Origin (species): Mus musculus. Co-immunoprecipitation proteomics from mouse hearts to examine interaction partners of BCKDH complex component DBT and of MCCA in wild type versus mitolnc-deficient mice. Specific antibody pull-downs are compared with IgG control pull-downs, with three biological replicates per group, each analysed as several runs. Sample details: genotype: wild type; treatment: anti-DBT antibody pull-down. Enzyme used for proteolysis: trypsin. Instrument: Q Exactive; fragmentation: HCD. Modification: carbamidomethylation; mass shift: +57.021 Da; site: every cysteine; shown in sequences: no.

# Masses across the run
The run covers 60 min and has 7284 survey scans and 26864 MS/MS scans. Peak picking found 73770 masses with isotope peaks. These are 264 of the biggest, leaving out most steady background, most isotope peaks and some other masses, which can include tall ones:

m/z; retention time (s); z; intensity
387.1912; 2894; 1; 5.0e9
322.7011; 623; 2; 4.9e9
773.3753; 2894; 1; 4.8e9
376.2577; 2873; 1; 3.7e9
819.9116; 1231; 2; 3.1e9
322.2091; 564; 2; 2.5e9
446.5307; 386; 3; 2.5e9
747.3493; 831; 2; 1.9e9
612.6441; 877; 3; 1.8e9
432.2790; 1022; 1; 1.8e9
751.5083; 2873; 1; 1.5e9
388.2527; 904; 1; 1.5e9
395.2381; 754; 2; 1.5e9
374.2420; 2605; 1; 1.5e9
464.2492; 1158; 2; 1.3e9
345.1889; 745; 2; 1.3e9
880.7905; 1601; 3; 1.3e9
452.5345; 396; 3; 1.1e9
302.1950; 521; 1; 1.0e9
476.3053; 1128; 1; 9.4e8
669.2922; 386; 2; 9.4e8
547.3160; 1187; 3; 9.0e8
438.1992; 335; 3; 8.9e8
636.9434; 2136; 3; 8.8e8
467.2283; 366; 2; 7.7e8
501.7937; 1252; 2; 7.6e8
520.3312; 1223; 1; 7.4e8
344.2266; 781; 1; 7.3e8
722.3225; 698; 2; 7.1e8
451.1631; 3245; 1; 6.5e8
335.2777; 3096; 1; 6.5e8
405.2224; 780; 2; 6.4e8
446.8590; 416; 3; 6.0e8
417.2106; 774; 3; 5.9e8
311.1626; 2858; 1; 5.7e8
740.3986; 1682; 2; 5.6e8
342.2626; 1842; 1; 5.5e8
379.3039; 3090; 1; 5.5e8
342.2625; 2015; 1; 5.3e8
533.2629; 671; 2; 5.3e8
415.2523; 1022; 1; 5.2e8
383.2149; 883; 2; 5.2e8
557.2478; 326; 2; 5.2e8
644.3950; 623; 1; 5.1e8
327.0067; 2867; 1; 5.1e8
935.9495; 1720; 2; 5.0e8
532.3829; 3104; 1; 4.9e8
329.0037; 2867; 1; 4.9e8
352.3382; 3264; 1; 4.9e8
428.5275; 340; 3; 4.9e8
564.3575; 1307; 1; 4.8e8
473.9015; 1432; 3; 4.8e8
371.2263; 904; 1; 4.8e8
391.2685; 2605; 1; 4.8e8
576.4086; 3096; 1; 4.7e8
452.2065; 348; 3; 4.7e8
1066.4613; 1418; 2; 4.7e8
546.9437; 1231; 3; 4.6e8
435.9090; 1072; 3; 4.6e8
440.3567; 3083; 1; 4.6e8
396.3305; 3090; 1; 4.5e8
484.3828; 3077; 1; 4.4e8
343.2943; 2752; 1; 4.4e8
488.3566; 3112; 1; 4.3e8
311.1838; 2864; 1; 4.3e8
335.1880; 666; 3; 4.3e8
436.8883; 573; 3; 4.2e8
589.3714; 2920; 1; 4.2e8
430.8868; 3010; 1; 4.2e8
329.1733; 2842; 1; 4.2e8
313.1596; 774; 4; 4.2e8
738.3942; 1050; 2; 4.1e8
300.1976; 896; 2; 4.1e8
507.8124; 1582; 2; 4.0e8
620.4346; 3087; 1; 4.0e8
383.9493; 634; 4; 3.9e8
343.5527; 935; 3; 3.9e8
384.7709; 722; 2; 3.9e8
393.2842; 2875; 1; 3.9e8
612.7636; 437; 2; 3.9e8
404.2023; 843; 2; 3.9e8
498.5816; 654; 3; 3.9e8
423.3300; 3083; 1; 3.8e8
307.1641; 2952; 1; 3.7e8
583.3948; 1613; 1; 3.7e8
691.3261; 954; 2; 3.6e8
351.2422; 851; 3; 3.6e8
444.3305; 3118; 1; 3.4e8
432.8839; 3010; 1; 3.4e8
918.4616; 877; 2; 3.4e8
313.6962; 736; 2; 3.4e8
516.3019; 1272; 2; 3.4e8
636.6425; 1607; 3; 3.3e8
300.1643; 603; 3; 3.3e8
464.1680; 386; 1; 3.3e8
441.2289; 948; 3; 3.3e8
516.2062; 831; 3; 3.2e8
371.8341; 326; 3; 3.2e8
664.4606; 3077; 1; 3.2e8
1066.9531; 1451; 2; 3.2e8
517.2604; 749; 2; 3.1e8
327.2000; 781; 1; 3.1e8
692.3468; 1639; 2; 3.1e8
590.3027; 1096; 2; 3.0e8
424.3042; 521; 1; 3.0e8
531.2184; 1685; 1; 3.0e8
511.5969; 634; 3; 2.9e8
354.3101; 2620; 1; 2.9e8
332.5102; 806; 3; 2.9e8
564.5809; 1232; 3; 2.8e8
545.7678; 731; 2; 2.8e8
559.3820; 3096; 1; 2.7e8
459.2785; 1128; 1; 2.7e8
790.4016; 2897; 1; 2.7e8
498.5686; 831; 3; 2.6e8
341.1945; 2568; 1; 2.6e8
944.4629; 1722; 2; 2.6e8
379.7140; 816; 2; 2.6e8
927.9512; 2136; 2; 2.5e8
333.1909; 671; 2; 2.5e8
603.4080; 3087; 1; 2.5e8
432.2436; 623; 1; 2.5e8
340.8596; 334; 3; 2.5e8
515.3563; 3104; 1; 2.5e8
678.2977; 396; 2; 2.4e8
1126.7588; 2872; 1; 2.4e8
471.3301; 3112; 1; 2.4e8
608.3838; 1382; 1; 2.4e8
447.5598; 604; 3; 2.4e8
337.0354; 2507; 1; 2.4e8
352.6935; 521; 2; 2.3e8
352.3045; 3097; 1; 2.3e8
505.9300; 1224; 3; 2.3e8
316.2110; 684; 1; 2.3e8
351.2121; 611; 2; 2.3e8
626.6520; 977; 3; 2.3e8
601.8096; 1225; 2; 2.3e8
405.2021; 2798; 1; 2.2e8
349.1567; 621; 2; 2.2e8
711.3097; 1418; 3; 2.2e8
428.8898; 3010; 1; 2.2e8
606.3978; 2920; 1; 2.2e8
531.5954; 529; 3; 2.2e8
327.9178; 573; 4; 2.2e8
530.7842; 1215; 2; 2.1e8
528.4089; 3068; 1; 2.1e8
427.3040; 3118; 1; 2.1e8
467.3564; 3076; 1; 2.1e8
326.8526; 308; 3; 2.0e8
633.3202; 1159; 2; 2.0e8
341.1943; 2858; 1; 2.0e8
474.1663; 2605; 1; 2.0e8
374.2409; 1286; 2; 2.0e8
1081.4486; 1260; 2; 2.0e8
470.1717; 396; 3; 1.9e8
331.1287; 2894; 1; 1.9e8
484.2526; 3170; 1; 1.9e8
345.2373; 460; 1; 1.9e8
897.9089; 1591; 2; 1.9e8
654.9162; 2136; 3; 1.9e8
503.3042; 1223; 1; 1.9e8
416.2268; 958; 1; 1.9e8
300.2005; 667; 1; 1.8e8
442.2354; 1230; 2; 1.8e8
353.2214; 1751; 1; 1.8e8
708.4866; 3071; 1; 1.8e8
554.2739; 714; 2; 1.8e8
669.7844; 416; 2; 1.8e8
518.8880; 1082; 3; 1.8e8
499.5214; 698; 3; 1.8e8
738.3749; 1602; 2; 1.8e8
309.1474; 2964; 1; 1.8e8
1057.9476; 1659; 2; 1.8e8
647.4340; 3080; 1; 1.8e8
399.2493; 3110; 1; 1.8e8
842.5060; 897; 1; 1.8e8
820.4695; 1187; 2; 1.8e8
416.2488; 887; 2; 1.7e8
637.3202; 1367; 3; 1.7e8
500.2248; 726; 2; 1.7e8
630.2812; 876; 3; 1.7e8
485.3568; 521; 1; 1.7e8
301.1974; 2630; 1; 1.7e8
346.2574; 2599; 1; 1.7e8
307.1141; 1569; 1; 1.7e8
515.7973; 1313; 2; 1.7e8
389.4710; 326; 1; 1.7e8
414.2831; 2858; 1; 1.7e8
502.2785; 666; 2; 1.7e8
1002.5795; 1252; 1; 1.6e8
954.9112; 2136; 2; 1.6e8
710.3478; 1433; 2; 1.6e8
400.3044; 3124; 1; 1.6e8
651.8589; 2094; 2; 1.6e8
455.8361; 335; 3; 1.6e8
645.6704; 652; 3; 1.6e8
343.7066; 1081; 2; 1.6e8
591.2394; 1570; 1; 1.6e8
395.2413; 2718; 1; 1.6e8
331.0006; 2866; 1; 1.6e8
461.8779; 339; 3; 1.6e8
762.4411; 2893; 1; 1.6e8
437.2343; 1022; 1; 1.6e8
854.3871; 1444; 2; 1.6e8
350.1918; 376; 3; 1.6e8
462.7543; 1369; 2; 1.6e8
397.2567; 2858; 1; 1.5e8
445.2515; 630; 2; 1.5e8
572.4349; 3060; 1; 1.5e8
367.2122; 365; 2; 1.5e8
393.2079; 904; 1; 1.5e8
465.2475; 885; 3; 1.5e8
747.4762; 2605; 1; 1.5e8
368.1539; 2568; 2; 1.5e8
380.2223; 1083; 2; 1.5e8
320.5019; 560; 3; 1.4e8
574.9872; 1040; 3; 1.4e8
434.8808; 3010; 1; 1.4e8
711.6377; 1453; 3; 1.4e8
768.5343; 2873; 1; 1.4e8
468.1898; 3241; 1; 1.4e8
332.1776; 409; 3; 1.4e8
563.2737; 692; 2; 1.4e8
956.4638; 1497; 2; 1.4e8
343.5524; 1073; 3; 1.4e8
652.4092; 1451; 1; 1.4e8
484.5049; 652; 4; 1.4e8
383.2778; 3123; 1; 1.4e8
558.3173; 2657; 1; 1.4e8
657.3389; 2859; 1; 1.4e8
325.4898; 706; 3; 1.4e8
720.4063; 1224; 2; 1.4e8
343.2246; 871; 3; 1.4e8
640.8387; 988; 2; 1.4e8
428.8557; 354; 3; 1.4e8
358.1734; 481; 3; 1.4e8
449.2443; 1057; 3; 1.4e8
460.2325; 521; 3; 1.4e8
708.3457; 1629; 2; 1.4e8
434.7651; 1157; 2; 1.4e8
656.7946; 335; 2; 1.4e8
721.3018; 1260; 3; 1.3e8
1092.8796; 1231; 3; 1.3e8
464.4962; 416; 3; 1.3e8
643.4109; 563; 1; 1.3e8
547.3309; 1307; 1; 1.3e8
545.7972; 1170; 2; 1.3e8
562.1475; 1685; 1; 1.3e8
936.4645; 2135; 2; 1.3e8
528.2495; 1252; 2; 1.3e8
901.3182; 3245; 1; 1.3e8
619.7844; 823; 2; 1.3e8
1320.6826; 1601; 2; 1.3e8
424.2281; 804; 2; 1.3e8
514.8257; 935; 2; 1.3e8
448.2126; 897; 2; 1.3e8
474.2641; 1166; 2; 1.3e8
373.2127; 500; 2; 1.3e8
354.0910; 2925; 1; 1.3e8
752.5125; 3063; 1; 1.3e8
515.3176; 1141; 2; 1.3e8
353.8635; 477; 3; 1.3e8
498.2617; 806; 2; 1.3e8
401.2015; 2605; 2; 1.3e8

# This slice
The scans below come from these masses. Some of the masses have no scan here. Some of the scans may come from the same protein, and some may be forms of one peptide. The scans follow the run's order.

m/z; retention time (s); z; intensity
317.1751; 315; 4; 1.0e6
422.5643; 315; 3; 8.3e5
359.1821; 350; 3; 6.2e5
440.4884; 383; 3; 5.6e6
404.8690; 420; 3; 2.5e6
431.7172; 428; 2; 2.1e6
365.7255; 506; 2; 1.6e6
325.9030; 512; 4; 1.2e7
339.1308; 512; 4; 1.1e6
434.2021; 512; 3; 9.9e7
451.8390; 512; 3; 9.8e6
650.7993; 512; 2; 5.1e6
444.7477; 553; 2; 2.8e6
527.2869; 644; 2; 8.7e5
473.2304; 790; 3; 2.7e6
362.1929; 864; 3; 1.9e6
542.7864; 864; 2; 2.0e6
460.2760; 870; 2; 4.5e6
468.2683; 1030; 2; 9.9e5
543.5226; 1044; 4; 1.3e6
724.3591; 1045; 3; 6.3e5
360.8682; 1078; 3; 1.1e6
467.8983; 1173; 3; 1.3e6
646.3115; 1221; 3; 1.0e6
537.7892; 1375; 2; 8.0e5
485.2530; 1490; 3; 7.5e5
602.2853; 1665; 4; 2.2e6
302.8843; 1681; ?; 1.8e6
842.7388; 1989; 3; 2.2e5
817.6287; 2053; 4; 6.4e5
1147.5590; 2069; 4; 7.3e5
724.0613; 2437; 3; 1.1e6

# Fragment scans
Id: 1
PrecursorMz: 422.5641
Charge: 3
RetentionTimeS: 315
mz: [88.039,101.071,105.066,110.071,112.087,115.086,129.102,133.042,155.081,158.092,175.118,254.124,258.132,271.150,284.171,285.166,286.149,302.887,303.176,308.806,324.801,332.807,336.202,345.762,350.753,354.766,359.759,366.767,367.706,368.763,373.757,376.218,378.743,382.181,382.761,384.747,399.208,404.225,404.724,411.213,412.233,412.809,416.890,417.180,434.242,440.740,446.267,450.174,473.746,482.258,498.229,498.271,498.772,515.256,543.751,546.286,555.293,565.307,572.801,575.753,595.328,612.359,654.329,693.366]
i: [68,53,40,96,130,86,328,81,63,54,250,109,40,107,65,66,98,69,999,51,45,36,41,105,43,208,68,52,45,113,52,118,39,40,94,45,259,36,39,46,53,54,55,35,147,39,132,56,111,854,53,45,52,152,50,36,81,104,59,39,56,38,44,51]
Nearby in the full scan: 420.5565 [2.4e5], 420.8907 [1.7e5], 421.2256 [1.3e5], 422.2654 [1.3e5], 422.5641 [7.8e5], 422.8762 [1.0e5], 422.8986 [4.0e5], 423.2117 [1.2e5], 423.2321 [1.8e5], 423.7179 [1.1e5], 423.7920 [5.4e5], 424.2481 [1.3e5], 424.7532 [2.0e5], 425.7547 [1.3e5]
Top candidate: NRQPVRPDQR
Est. probability: 99%
Peak labels:
mz,ion
88.04,imm D
101.07,imm Q
112.09,imm R-NH3
158.09,y1-NH3+
175.12,y1+
254.12,b2-NH3+
258.13,y4++
271.15,b2+
285.17,y2-H2O+
286.15,y2-NH3+
303.18,y2+
367.71,b6-NH3++
376.22,b6++
382.18,b3-NH3+
399.21,b3+
416.89,precursor-NH3+++
434.24,y7++
473.75,b8-NH3++
482.26,b8++
498.23,y4-NH3+
498.27,y8++
498.77,y8++ M+1
515.26,y4+
546.29,b9++
565.31,PVRPD internal
595.33,b5+
654.33,y5-NH3+
693.37,PVRPDQ internal

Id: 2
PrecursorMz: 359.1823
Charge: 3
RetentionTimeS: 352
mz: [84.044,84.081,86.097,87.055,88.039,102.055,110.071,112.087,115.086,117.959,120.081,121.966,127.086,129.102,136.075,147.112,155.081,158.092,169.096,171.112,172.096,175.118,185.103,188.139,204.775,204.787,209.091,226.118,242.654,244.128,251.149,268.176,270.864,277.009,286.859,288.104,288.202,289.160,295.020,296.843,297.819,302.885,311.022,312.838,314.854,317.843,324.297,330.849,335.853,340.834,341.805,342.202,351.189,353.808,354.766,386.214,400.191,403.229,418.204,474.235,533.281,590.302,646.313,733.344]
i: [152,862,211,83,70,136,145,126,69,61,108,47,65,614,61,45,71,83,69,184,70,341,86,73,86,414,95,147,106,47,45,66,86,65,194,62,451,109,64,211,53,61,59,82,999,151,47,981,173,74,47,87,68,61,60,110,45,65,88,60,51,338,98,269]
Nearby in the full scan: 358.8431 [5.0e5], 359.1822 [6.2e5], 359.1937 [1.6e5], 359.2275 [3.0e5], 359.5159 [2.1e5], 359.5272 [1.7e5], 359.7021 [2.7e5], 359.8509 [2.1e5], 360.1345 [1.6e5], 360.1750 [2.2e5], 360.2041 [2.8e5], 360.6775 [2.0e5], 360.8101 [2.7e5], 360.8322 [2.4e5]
Top candidate: VDKSNEDLR
Est. probability: 90%
Peak labels:
mz,ion
84.04,imm E-H2O
84.08,imm K-NH3
86.10,imm L/I
87.06,imm N
88.04,imm D
102.06,imm E
112.09,imm R-NH3
158.09,y1-NH3+
175.12,y1+
288.20,y2+
403.23,y3+
646.31,y5+
733.34,y6+

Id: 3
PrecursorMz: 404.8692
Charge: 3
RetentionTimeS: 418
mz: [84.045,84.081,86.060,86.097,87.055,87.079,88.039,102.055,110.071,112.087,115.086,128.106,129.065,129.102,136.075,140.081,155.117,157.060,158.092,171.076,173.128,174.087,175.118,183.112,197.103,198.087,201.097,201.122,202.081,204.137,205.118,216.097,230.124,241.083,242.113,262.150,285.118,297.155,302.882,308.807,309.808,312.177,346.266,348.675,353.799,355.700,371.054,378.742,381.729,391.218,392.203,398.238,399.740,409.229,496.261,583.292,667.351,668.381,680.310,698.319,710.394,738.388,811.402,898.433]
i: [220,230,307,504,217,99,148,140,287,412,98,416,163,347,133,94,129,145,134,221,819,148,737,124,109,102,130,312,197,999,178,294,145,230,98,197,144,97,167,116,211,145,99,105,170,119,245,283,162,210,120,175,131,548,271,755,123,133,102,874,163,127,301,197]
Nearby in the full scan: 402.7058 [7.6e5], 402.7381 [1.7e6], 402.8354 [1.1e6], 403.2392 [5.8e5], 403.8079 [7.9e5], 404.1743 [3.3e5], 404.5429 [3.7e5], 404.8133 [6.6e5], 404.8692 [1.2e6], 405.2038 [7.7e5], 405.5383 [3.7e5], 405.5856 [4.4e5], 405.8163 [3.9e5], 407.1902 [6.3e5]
Top candidate: VTNSLDSSPHR
Est. probability: 99%
Peak labels:
mz,ion
86.10,imm L/I
87.06,imm N
88.04,imm D
110.07,imm H
112.09,imm R-NH3
158.09,y1-NH3+
173.13,a2+
174.09,NS-CO internal
175.12,y1+
183.11,b2-H2O+
198.09,TN-H2O internal
201.12,b2+
202.08,NS internal
205.12,y3++
216.10,TN internal
297.16,b3-H2O+
312.18,y2+
391.22,y3-H2O+
392.20,y3-NH3+
409.23,y3+
496.26,y4+
583.29,y5+
680.31,y6-H2O+
698.32,y6+
811.40,y7+
898.43,y8+

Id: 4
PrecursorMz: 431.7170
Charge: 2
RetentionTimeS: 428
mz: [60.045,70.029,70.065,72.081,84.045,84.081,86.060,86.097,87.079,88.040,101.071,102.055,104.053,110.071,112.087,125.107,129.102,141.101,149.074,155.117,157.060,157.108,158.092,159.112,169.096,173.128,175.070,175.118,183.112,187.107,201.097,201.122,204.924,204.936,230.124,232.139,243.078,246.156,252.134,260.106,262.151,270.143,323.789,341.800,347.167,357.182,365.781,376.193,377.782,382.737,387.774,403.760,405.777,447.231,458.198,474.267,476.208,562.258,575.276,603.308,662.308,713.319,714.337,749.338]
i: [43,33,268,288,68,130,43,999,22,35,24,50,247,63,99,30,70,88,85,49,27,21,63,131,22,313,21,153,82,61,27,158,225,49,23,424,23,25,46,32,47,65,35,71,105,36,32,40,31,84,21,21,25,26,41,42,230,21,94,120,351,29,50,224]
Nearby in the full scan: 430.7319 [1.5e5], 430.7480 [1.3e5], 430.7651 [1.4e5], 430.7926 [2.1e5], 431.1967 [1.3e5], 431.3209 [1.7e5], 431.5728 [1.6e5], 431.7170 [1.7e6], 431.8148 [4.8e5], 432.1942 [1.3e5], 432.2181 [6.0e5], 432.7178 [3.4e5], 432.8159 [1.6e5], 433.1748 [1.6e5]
Top candidate: LSSVEDGR
Est. probability: 99%
Peak labels:
mz,ion
60.05,imm S
72.08,imm V
84.05,imm E-H2O
86.10,imm L/I
88.04,imm D
102.06,imm E
112.09,imm R-NH3
157.06,SS-H2O internal
157.11,y1-H2O+
158.09,y1-NH3+
159.11,SV-CO internal
169.10,SV-H2O internal
173.13,a2+
175.07,SS internal
175.12,y1+
183.11,b2-H2O+
187.11,SV internal
201.12,b2+
232.14,y2+
270.14,b3-H2O+
347.17,y3+
458.20,y4-H2O+
476.21,y4+
575.28,y5+
662.31,y6+
749.34,y7+

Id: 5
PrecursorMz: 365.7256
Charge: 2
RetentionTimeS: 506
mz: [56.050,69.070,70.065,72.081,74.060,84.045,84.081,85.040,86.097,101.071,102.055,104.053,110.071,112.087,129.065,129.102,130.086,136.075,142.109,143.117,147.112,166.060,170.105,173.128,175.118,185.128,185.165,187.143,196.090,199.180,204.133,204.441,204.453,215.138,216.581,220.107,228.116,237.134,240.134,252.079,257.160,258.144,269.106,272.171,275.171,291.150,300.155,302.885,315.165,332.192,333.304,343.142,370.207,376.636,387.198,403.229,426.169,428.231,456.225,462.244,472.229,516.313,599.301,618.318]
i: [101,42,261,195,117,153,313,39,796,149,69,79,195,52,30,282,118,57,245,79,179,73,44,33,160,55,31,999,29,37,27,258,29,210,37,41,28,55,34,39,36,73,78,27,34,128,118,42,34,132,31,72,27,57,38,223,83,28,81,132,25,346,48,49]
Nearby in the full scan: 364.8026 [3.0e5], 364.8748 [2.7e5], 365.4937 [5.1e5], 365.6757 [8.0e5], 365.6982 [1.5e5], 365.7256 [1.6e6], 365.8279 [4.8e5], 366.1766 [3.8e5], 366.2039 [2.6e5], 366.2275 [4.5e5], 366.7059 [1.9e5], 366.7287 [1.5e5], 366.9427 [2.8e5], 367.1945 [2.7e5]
Top candidate: TLIAGQK
Est. probability: 99%
Peak labels:
mz,ion
74.06,a1+
84.05,imm Q-NH3
84.08,imm K-NH3
86.10,imm L/I
101.07,imm Q
129.07,AG internal
129.10,y1-H2O+
130.09,y1-NH3+
147.11,y1+
185.13,IA internal
187.14,a2+
215.14,b2+
257.16,y2-H2O+
258.14,y2-NH3+
275.17,y2+
315.17,y3-NH3+
332.19,y3+
370.21,IAGQ internal
403.23,y4+
516.31,y5+

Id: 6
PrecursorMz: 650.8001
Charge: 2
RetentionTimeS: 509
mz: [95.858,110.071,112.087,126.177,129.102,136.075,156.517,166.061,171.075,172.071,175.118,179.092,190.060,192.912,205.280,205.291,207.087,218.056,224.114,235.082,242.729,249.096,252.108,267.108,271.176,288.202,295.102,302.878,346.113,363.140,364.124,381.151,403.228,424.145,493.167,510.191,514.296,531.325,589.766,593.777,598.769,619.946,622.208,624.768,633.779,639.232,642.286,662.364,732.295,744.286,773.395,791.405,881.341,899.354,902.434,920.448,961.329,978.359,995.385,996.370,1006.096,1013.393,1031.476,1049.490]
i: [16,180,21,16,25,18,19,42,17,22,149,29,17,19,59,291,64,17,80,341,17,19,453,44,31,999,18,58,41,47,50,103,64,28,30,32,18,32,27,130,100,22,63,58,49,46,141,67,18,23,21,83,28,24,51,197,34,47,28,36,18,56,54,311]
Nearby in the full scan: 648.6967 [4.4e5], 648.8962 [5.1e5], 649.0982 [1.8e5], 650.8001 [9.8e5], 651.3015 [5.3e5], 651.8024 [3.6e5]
Top candidate: NHEEEMKDLR
Est. probability: 99%
Peak labels:
mz,ion
110.07,imm H
112.09,imm R-NH3
175.12,y1+
224.11,a2+
235.08,b2-NH3+
249.10,HE-H2O internal
252.11,b2+
267.11,HE internal
271.18,y2-NH3+
288.20,y2+
363.14,b3-H2O+
364.12,b3-NH3+
381.15,b3+
403.23,y3+
493.17,b4-NH3+
510.19,b4+
514.30,y4-NH3+
531.33,y4+
593.78,y9++
622.21,b5-NH3+
639.23,b5+
642.29,precursor-NH3++
662.36,y5+
773.40,y6-H2O+
791.41,y6+
881.34,b7-NH3+
902.43,y7-H2O+
920.45,y7+
995.39,b8-H2O+
996.37,b8-NH3+
1013.39,b8+
1031.48,y8-H2O+
1049.49,y8+

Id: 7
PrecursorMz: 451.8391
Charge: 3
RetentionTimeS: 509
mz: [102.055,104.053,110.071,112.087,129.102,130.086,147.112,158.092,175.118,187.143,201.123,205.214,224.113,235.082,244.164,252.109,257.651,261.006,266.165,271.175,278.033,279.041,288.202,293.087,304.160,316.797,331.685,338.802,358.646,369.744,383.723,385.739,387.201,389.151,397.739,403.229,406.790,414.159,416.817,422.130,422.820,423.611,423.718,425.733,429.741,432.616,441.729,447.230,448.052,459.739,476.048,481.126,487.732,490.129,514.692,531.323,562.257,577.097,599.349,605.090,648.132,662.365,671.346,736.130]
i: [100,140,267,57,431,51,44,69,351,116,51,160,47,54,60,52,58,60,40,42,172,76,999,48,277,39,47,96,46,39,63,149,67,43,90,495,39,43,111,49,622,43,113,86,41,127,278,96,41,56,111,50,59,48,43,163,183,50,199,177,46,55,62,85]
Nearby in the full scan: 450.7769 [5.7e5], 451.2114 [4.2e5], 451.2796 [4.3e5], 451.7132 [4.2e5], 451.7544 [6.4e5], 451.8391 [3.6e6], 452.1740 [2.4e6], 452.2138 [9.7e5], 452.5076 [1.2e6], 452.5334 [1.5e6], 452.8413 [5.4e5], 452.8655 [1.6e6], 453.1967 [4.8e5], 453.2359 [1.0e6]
Relative to scan 6, the neutral mass is about 52.91 Da heavier. Shared peaks include scan 6's b2+, y1+, y2+, y3+, y4+ and y5+.
Top candidate: NHEEEMKDLR, carrying an iron(III) ion in place of three protons (+52.911 Da) at an undetermined site
Est. probability: 90%
Peak labels:
mz,ion
102.06,imm E
104.05,imm M
110.07,imm H
112.09,imm R-NH3
158.09,y1-NH3+
175.12,y1+
224.11,a2+
235.08,b2-NH3+
252.11,b2+
257.65,y4-NH3++
266.17,y4++
271.18,y2-NH3+
288.20,y2+
331.69,y5++
387.20,y6-H2O++
403.23,y3+
531.32,y4+
662.37,y5+

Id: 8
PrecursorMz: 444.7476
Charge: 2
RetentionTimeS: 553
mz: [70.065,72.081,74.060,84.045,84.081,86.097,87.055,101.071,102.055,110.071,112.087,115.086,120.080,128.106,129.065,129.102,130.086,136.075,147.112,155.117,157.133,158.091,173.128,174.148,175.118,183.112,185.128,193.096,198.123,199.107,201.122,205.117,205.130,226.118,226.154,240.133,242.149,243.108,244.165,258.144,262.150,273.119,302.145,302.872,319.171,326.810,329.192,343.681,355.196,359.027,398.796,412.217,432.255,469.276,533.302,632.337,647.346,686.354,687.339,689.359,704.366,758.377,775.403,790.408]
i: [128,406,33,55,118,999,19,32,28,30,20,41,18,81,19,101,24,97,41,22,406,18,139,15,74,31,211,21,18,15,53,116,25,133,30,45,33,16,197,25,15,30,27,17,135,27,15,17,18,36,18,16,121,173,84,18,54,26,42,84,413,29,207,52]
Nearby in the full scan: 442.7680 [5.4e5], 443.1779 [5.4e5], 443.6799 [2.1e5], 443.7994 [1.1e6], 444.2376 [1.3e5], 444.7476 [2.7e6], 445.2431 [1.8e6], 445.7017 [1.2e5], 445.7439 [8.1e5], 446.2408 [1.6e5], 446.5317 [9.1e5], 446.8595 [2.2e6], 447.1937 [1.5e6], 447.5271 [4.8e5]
Top candidate: LAGNTLGSR
Est. probability: 99%
Peak labels:
mz,ion
74.06,imm T
86.10,imm L/I
87.06,imm N
101.07,AG-CO internal
112.09,imm R-NH3
129.07,AG internal
157.13,a2+
158.09,y1-NH3+
175.12,y1+
185.13,b2+
240.13,LGS-H2O internal
242.15,b3+
243.11,AGN internal
258.14,LGS internal
262.15,y2+
273.12,GNT internal
302.15,y3-NH3+
319.17,y3+
343.68,y7-H2O++
432.26,y4+
533.30,y5+
647.35,y6+
686.35,y7-H2O+
687.34,y7-NH3+
704.37,y7+
758.38,y8-NH3+
775.40,y8+

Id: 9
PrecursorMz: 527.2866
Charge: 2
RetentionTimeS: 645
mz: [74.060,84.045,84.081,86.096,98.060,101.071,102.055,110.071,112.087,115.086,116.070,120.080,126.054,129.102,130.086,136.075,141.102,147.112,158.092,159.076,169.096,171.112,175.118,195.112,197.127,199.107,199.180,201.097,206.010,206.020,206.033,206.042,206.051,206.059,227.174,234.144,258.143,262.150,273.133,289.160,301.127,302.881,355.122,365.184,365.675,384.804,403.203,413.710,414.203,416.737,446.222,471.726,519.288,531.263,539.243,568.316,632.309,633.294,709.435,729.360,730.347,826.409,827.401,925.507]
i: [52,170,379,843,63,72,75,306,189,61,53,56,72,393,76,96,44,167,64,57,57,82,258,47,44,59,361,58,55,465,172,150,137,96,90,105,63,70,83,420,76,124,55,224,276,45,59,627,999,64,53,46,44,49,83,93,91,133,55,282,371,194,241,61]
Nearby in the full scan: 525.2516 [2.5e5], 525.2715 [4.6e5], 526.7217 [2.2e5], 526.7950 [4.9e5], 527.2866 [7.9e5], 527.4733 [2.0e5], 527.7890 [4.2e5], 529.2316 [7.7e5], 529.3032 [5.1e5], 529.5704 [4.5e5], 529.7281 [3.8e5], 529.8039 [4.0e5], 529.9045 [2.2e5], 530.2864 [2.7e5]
Top candidate: LLPPTQ[+0.9840]NNR
Est. probability: 40%
Lower-ranked matches: LLPPTQN[+0.9840]NR (confidence 30%)
Peak labels for the first candidate:
mz,ion
74.06,imm T
86.10,imm L/I
112.09,imm R-NH3
158.09,y1-NH3+
175.12,y1+
199.18,a2+
227.17,b2+
289.16,y2+
365.68,y6++
403.20,y3+
414.20,y7++
539.24,PPTQ[+0.9840]N internal
633.29,y5+
730.35,y6+
827.40,y7+

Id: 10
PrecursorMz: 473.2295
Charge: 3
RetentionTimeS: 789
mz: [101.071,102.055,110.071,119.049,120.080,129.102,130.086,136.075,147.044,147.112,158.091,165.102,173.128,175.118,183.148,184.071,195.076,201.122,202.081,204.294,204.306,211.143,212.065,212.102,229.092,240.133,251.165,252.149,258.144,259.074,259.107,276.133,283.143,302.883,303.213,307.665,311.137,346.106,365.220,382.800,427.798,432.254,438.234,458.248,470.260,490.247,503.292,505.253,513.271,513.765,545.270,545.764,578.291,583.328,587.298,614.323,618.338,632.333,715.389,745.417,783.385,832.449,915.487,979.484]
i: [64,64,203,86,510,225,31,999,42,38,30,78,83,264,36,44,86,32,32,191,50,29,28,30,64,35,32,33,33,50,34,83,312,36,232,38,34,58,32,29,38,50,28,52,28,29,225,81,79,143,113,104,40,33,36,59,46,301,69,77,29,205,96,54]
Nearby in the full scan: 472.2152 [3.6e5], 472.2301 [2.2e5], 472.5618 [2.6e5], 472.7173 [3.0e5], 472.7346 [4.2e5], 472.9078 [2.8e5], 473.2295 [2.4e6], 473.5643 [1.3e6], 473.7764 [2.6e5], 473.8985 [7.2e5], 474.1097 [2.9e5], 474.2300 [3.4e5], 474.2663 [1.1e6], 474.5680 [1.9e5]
Top candidate: YFQM[+15.9949]SLEAEKR
Est. probability: 99%
Peak labels:
mz,ion
101.07,imm Q
102.06,imm E
120.08,imm F
136.08,imm Y
158.09,y1-NH3+
173.13,SL-CO internal
175.12,y1+
201.12,SL internal
240.13,EK-H2O internal
252.15,y4++
258.14,EK internal
276.13,FQ internal
283.14,a2+
303.21,y2+
307.67,y5-H2O++
311.14,b2+
432.25,y3+
458.25,y8-CH4SO++
490.25,y8++
503.29,y4+
545.27,y9-H2O++
545.76,y9-NH3++
614.32,y5-H2O+
632.33,y5+
745.42,y6+
832.45,y7+
915.49,y8-CH4SO+
979.48,y8+

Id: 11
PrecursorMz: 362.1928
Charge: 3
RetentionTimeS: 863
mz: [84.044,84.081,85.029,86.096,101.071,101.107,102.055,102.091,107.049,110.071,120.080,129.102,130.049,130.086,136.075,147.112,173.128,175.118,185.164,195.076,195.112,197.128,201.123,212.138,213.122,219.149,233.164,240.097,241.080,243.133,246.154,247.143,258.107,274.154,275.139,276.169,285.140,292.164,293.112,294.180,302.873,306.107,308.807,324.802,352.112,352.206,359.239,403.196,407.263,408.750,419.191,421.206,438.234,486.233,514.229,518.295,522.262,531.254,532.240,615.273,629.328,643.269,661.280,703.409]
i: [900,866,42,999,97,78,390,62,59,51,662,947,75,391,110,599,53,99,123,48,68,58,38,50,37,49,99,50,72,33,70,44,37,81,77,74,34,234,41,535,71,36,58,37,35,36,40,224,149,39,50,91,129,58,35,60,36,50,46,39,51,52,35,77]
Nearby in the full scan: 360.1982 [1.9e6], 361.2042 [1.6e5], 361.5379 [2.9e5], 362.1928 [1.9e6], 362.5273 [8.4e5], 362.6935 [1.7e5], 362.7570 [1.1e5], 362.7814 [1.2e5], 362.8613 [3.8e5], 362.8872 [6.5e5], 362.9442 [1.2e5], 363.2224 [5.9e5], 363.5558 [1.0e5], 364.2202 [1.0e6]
Top candidate: KYEQELFK
Est. probability: 99%
Peak labels:
mz,ion
84.04,imm E-H2O
84.08,imm K-NH3
86.10,imm L/I
101.07,imm Q
101.11,a1+
102.06,imm E
120.08,imm F
129.10,y1-H2O+
130.09,y1-NH3+
136.08,imm Y
147.11,y1+
240.10,EQ-H2O internal
243.13,EL internal
258.11,EQ internal
274.15,b2-H2O+
275.14,b4++
276.17,y2-H2O+
292.16,b2+
293.11,YE internal
294.18,y2+
403.20,b3-H2O+
407.26,y3+
421.21,b3+
518.30,y4-H2O+
531.25,b4-H2O+
532.24,b4-NH3+
661.28,b5-NH3+

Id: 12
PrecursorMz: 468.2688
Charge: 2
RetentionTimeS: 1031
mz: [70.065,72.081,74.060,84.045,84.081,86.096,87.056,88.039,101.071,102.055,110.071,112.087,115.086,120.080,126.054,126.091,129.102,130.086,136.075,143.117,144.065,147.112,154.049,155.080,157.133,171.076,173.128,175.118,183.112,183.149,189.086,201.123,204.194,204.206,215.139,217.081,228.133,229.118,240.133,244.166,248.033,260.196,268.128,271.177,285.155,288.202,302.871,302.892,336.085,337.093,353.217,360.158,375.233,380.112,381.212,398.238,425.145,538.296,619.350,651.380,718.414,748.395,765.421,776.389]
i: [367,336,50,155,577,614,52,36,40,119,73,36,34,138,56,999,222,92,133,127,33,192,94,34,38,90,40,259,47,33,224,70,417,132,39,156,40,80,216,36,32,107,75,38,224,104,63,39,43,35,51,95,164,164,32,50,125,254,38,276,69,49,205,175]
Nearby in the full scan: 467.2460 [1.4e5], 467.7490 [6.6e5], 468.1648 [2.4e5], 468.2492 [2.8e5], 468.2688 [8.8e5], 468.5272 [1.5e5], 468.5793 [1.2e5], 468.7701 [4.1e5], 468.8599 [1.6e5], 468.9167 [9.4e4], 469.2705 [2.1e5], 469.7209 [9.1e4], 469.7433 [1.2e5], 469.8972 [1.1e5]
Top candidate: K[+42.0106]NIYSIR
Est. probability: 65%
Lower-ranked matches: [+42.0106]-KNIYSIR (confidence 20%)
Peak labels for the first candidate:
mz,ion
86.10,imm L/I
87.06,imm N
112.09,imm R-NH3
126.09,imm K(ac)-NH3
136.08,imm Y
143.12,a1+
175.12,y1+
268.13,b2-NH3+
271.18,y2-NH3+
285.16,b2+
288.20,y2+
375.23,y3+
381.21,b6++
398.24,b3+
538.30,y4+
651.38,y5+
748.40,y6-NH3+
765.42,y6+

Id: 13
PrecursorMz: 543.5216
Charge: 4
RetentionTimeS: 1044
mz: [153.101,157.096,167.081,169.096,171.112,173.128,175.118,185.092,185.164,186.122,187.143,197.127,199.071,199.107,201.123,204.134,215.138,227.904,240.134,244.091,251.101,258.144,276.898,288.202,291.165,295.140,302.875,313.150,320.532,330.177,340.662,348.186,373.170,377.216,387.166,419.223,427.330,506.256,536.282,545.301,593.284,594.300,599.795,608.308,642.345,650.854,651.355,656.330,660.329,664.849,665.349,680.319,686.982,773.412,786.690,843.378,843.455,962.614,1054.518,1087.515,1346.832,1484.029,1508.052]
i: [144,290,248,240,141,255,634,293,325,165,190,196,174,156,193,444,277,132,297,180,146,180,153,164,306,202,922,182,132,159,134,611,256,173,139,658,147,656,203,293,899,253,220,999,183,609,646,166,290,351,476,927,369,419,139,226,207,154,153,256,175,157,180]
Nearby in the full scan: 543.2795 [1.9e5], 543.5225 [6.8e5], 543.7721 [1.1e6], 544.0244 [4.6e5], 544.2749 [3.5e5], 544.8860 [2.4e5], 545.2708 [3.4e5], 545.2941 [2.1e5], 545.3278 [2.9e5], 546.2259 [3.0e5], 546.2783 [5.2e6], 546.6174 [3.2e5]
Top candidate: KEDLFGRPSQGLYSSSAGSGK
Est. probability: 99%
Peak labels:
mz,ion
186.12,y2-H2O+
204.13,y2+
240.13,b2-H2O+
258.14,b2+
291.17,y3+
295.14,PSQ-H2O internal
313.15,PSQ internal
330.18,y4-H2O+
340.66,y8++
348.19,y4+
373.17,b3+
419.22,y5+
506.26,y6+
593.28,y7+
599.80,b11-NH3++
608.31,b11++
656.33,b12-NH3++
664.85,b12++
665.35,b12++ M+1
680.32,y8+
843.38,y9+

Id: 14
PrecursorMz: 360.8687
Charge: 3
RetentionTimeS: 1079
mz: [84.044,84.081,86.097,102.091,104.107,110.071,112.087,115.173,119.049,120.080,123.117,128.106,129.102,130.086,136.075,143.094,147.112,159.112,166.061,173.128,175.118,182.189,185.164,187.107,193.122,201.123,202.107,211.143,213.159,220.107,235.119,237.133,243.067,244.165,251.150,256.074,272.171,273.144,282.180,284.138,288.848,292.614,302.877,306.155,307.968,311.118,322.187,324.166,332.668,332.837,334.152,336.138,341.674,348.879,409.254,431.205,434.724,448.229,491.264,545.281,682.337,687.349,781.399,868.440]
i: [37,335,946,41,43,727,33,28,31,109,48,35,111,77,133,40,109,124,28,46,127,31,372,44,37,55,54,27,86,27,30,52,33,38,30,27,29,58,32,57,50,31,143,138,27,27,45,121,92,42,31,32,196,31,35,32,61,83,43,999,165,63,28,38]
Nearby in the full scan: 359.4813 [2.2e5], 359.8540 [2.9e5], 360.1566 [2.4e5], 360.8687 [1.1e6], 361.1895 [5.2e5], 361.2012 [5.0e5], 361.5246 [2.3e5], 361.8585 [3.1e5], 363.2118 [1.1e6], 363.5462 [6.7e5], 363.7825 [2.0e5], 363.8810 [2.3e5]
Top candidate: VLSVHPWSR
Est. probability: 99%
Peak labels:
mz,ion
86.10,imm L/I
110.07,imm H
112.09,imm R-NH3
159.11,SV-CO internal
173.13,LS-CO internal
175.12,y1+
185.16,a2+
187.11,SV internal
201.12,LS internal
213.16,b2+
235.12,HP internal
237.13,VH internal
273.14,y4++
282.18,b3-H2O+
284.14,PW internal
306.16,SVH-H2O internal
324.17,SVH internal
332.67,y5-H2O++
341.67,y5++
431.21,y3-NH3+
434.72,y7++
448.23,y3+
491.26,y8++
545.28,y4+
682.34,y5+
781.40,y6+
868.44,y7+

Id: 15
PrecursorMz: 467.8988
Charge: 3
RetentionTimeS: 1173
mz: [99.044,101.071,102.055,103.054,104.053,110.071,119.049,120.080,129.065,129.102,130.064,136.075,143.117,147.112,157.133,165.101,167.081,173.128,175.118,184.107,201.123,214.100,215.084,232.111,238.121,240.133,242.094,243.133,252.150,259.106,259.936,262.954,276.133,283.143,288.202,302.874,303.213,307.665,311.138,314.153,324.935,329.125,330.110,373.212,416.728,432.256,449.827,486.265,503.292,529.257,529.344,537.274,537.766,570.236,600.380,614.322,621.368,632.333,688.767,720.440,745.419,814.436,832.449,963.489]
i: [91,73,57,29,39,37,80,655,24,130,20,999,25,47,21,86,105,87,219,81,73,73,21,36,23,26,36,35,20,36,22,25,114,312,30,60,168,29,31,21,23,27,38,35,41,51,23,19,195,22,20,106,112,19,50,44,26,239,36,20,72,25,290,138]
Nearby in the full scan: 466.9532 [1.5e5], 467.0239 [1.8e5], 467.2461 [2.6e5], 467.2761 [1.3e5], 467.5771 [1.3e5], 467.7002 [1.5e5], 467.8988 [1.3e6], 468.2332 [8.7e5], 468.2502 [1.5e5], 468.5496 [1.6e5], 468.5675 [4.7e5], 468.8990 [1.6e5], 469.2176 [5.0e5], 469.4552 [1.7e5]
Compared with scan 10, the neutral mass is about 15.99 Da lighter. Shared peaks include that scan's y1+, y2+, y3+, y4+, y4++, y5+, y6+ and y7+. Shifted by that mass: scan 10's y8+ to 963.49.
Top candidate: YFQMSLEAEKR
Est. probability: 99%
Peak labels:
mz,ion
101.07,imm Q
102.06,imm E
104.05,imm M
120.08,imm F
136.08,imm Y
173.13,SL-CO internal
175.12,y1+
201.12,SL internal
243.13,LE internal
252.15,y4++
276.13,FQ internal
283.14,a2+
303.21,y2+
307.67,y5-H2O++
311.14,b2+
373.21,y6++
416.73,y7++
432.26,y3+
486.27,y4-NH3+
503.29,y4+
537.27,y9-H2O++
537.77,y9-NH3++
570.24,b4+
614.32,y5-H2O+
632.33,y5+
745.42,y6+
814.44,y7-H2O+
832.45,y7+
963.49,y8+

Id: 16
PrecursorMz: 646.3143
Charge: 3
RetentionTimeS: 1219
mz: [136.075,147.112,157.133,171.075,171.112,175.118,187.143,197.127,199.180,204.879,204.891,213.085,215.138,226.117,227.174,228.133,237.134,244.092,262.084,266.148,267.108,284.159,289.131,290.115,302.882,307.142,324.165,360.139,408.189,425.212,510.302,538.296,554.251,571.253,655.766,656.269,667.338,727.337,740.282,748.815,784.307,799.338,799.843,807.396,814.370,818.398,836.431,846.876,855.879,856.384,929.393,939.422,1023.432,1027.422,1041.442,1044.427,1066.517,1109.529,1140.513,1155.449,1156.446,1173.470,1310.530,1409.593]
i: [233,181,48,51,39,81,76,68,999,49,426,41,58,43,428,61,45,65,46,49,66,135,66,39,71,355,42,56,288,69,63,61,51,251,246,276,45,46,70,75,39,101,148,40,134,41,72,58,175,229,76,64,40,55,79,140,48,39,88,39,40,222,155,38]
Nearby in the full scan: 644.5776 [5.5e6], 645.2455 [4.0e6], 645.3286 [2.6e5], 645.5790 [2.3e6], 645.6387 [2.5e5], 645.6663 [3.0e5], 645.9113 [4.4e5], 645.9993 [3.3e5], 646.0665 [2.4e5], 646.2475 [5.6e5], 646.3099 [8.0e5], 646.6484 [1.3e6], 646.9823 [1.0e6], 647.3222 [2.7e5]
Top candidate: LLLTSVHEDDSGVYTCK
Est. probability: 99%
Peak labels:
mz,ion
136.08,imm Y
147.11,y1+
187.14,LT-CO internal
197.13,LT-H2O internal
199.18,a2+
215.14,LT internal
227.17,b2+
237.13,VH internal
262.08,TC internal
267.11,HE internal
289.13,y2-H2O+
290.12,y2-NH3+
307.14,y2+
324.17,SVH internal
408.19,y3+
425.21,TSVH internal
571.25,y4+
655.77,y11++
656.27,y11++ M+1
727.34,y6+
748.82,y13++
799.34,y14++
799.84,y14++ M+1
814.37,y7+
846.88,y15-H2O++
855.88,y15++
856.38,y15++ M+1
929.39,y8+
1044.43,y9+
1155.45,y10-H2O+
1156.45,y10-NH3+
1173.47,y10+
1310.53,y11+
1409.59,y12+

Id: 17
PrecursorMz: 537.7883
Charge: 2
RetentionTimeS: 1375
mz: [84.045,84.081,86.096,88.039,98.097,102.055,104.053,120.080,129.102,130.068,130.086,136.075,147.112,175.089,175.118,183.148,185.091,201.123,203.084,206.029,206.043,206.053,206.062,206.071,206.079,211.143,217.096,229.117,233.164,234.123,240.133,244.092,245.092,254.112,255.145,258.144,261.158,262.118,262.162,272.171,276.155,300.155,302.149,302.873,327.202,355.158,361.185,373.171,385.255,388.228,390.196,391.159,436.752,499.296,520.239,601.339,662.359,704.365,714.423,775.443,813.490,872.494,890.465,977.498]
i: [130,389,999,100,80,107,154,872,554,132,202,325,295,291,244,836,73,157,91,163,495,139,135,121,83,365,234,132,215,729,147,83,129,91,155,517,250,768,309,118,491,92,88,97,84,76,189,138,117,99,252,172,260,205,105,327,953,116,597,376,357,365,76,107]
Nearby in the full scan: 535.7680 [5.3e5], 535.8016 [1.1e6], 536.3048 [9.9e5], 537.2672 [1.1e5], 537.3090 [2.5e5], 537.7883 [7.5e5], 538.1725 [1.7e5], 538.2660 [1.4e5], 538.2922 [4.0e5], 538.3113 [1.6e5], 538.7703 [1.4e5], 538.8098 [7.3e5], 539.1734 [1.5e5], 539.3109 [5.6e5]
Top candidate: MAPLYNLPR
Est. probability: 99%
Peak labels:
mz,ion
86.10,imm L/I
104.05,imm M
136.08,imm Y
175.09,a2+
175.12,y1+
203.08,b2+
255.15,y2-NH3+
272.17,y2+
385.26,y3+
388.23,y6++
436.75,y7++
499.30,y4+
662.36,y5+
775.44,y6+
872.49,y7+
Looks chimeric with: NFVINVVNR (2+, m/z 537.81): b2+ 262.12, b3+ 361.19, y5+ 601.34, y6+ 714.42, y7+ 813.49

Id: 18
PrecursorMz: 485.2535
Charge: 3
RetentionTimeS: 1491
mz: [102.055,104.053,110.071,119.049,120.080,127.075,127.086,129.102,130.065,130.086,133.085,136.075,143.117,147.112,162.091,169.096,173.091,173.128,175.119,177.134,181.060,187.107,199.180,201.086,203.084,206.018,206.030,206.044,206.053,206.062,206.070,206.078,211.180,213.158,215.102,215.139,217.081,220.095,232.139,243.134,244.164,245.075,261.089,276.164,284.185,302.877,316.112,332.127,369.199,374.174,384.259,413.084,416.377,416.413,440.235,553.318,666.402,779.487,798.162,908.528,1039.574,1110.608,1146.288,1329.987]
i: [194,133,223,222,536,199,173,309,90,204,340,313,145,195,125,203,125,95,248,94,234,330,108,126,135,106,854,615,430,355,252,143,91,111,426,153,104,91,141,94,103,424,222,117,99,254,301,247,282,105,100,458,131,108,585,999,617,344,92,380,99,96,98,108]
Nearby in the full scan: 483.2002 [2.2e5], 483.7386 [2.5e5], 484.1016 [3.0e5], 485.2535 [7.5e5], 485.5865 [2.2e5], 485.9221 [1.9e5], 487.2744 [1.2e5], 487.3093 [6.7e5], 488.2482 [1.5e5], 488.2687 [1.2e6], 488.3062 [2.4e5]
Top candidate: VDEAMELIIAHGR
Est. probability: 99%
Peak labels:
mz,ion
102.06,imm E
104.05,imm M
110.07,imm H
175.12,y1+
187.11,a2+
215.10,b2+
232.14,y2+
316.11,DEA internal
332.13,EAM internal
369.20,y3+
374.17,MEL internal
440.24,y4+
553.32,y5+
666.40,y6+
779.49,y7+
908.53,y8+
1039.57,y9+
1110.61,y10+

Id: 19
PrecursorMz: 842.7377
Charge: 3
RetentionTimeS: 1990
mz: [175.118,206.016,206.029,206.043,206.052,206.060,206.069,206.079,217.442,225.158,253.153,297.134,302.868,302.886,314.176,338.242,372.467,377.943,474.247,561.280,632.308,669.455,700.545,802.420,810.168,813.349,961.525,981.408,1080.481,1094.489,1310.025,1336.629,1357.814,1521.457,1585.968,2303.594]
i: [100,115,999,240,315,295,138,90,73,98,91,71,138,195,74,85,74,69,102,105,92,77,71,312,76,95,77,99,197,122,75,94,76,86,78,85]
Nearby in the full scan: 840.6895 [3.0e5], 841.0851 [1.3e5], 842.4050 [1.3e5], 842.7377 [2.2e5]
Top candidate: AM[+15.9949]FDHLSYLLEN[+0.9840]SSVGLASPAMR
Est. probability: 70%
Lower-ranked matches: AM[+15.9949]FDHLSYLLENSSVGLASPAMR with an M+1 precursor (confidence 15%)
Peak labels for the first candidate:
mz,ion
175.12,y1+
474.25,y4+
561.28,y5+
632.31,y6+
802.42,y8+
813.35,b14++
981.41,b8+
1094.49,b9+
1336.63,b11+

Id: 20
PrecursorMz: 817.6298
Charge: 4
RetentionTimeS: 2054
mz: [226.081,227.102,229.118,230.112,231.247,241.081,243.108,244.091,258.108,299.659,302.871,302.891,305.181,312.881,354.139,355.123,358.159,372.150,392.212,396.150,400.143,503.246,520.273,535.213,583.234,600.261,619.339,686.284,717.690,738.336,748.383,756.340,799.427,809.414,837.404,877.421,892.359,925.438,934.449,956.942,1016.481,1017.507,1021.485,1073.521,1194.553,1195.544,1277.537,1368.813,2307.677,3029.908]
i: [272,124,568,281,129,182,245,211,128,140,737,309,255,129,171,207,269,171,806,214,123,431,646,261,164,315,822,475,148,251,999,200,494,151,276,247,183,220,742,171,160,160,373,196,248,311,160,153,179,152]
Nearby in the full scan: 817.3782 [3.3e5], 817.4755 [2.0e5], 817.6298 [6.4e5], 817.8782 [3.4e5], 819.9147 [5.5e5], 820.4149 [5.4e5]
Top candidate: not identified

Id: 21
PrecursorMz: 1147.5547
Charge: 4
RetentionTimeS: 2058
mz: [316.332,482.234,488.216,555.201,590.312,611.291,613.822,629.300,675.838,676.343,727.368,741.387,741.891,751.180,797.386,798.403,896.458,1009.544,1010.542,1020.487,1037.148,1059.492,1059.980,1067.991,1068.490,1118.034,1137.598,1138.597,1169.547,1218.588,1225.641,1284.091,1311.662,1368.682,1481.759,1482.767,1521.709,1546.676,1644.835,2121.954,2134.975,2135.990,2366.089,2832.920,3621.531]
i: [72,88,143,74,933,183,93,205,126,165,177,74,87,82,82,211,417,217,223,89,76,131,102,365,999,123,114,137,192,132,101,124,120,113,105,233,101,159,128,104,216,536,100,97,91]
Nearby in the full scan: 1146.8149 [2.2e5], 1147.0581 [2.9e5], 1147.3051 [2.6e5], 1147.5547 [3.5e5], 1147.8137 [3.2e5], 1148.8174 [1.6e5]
Top candidate: no reliable match

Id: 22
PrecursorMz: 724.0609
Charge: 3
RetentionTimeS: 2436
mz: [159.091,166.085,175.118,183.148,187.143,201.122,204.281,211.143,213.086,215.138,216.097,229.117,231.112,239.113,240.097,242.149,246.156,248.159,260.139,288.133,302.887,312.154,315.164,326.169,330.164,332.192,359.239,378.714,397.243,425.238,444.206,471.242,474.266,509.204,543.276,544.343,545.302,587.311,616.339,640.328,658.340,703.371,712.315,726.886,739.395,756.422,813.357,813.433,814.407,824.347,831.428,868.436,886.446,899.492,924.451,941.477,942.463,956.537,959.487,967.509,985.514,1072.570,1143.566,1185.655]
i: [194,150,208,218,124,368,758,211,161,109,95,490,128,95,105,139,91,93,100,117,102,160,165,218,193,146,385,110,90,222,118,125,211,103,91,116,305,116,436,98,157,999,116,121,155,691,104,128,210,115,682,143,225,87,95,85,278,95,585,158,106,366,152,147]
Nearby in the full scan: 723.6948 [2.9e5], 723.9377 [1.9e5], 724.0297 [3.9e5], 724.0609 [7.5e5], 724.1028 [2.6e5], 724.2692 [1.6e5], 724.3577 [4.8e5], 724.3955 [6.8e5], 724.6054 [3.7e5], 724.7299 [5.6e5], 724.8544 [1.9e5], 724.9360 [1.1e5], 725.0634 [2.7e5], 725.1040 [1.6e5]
Top candidate: VETLSQVEVILQQSAADIAR
Est. probability: 99%
Peak labels:
mz,ion
175.12,y1+
187.14,TL-CO internal
201.12,a2+
215.14,TL internal
216.10,SQ internal
229.12,b2+
242.15,LQ internal
246.16,y2+
312.15,b3-H2O+
315.16,SQV internal
330.16,b3+
359.24,y3+
425.24,b4-H2O+
444.21,SQVE internal
471.24,y9-H2O++
474.27,y4+
545.30,y5+
616.34,y6+
640.33,b6-H2O+
658.34,b6+
703.37,y7+
739.40,b7-H2O+
814.41,y8-NH3+
831.43,y8+
868.44,b8-H2O+
886.45,b8+
941.48,y9-H2O+
942.46,y9-NH3+
959.49,y9+
967.51,b9-H2O+
985.51,b9+
1072.57,y10+
1185.66,y11+

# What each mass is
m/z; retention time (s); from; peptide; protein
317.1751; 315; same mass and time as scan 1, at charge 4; NRQPVRPDQR; Speg
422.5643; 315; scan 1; NRQPVRPDQR; Speg
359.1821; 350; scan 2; VDKSNEDLR; Lamb1
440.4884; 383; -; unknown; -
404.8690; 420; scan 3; VTNSLDSSPHR; Ryr2
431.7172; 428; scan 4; LSSVEDGR; Col15a1
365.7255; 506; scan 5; TLIAGQK; Ubr5
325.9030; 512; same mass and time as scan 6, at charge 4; NHEEEMKDLR; KRT10 of Homo sapiens (or a close relative), a contaminant
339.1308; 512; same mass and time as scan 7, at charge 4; NHEEEMKDLR plus an iron(III) ion in place of three protons (+52.911 Da), site not determined; KRT10 of Homo sapiens (or a close relative), a contaminant
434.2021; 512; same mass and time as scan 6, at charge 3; NHEEEMKDLR; KRT10 of Homo sapiens (or a close relative), a contaminant
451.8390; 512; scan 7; NHEEEMKDLR with an iron(III) ion in place of three protons (+52.911 Da) (unlocalised); KRT10 of Homo sapiens (or a close relative), a contaminant
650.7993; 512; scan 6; NHEEEMKDLR; KRT10 of Homo sapiens (or a close relative), a contaminant
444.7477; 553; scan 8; LAGNTLGSR; Ubr5
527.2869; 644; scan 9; LLPPTQ[+0.9840]NNR (only a guess); Col6a1, if the peptide is right
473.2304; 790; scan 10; YFQM[+15.9949]SLEAEKR; Lamb1
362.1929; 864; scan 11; KYEQELFK; Ryr2
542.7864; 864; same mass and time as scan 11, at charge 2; KYEQELFK; Ryr2
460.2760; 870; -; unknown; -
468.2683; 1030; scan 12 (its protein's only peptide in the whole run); K[+42.0106]NIYSIR (site uncertain); spa of Staphylococcus aureus, a contaminant (rests on one peptide)
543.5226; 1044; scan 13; KEDLFGRPSQGLYSSSAGSGK; Ubr5
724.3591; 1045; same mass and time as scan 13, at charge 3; KEDLFGRPSQGLYSSSAGSGK; Ubr5
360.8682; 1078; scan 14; VLSVHPWSR; Speg
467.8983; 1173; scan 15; YFQMSLEAEKR; Lamb1
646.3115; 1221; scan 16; LLLTSVHEDDSGVYTCK; Speg
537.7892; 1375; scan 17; MAPLYNLPR; Ryr2 (or a close relative)
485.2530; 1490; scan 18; VDEAMELIIAHGR; Ubr5
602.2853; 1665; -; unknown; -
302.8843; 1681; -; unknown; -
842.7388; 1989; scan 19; AM[+15.9949]FDHLSYLLEN[+0.9840]SSVGLASPAMR (uncertain); Ryr2
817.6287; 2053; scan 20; unknown; -
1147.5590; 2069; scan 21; unknown; -
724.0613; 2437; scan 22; VETLSQVEVILQQSAADIAR; Lamb1

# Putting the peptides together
- Scans 1, 14 and 16: 3 peptides of Striated muscle-specific serine/threonine-protein kinase (Speg, Q62407). These scans cover residues 910-919, 1031-1047 and 3193-3201 of its 3262 residues.
- Scans 2, 10, 15 and 22: 3 peptides of Laminin subunit beta-1 (Lamb1, P02469). These scans cover residues 1324-1334, 1493-1501 and 1551-1570 of its 1786 residues.
- Scans 3, 11, 17 and 19: 4 peptides of Ryanodine receptor 2 (Ryr2, E9Q401). These scans cover residues 2212-2234, 2655-2662, 3604-3612 and 4542-4552 of its 4966 residues. 1 of the peptides could also come from a close relative.
- Scans 5, 8, 13 and 18: 4 peptides of E3 ubiquitin-protein ligase UBR5 (Ubr5, Q80TP3). These scans cover residues 123-131, 1236-1242, 2057-2077 and 2436-2448 of its 2792 residues.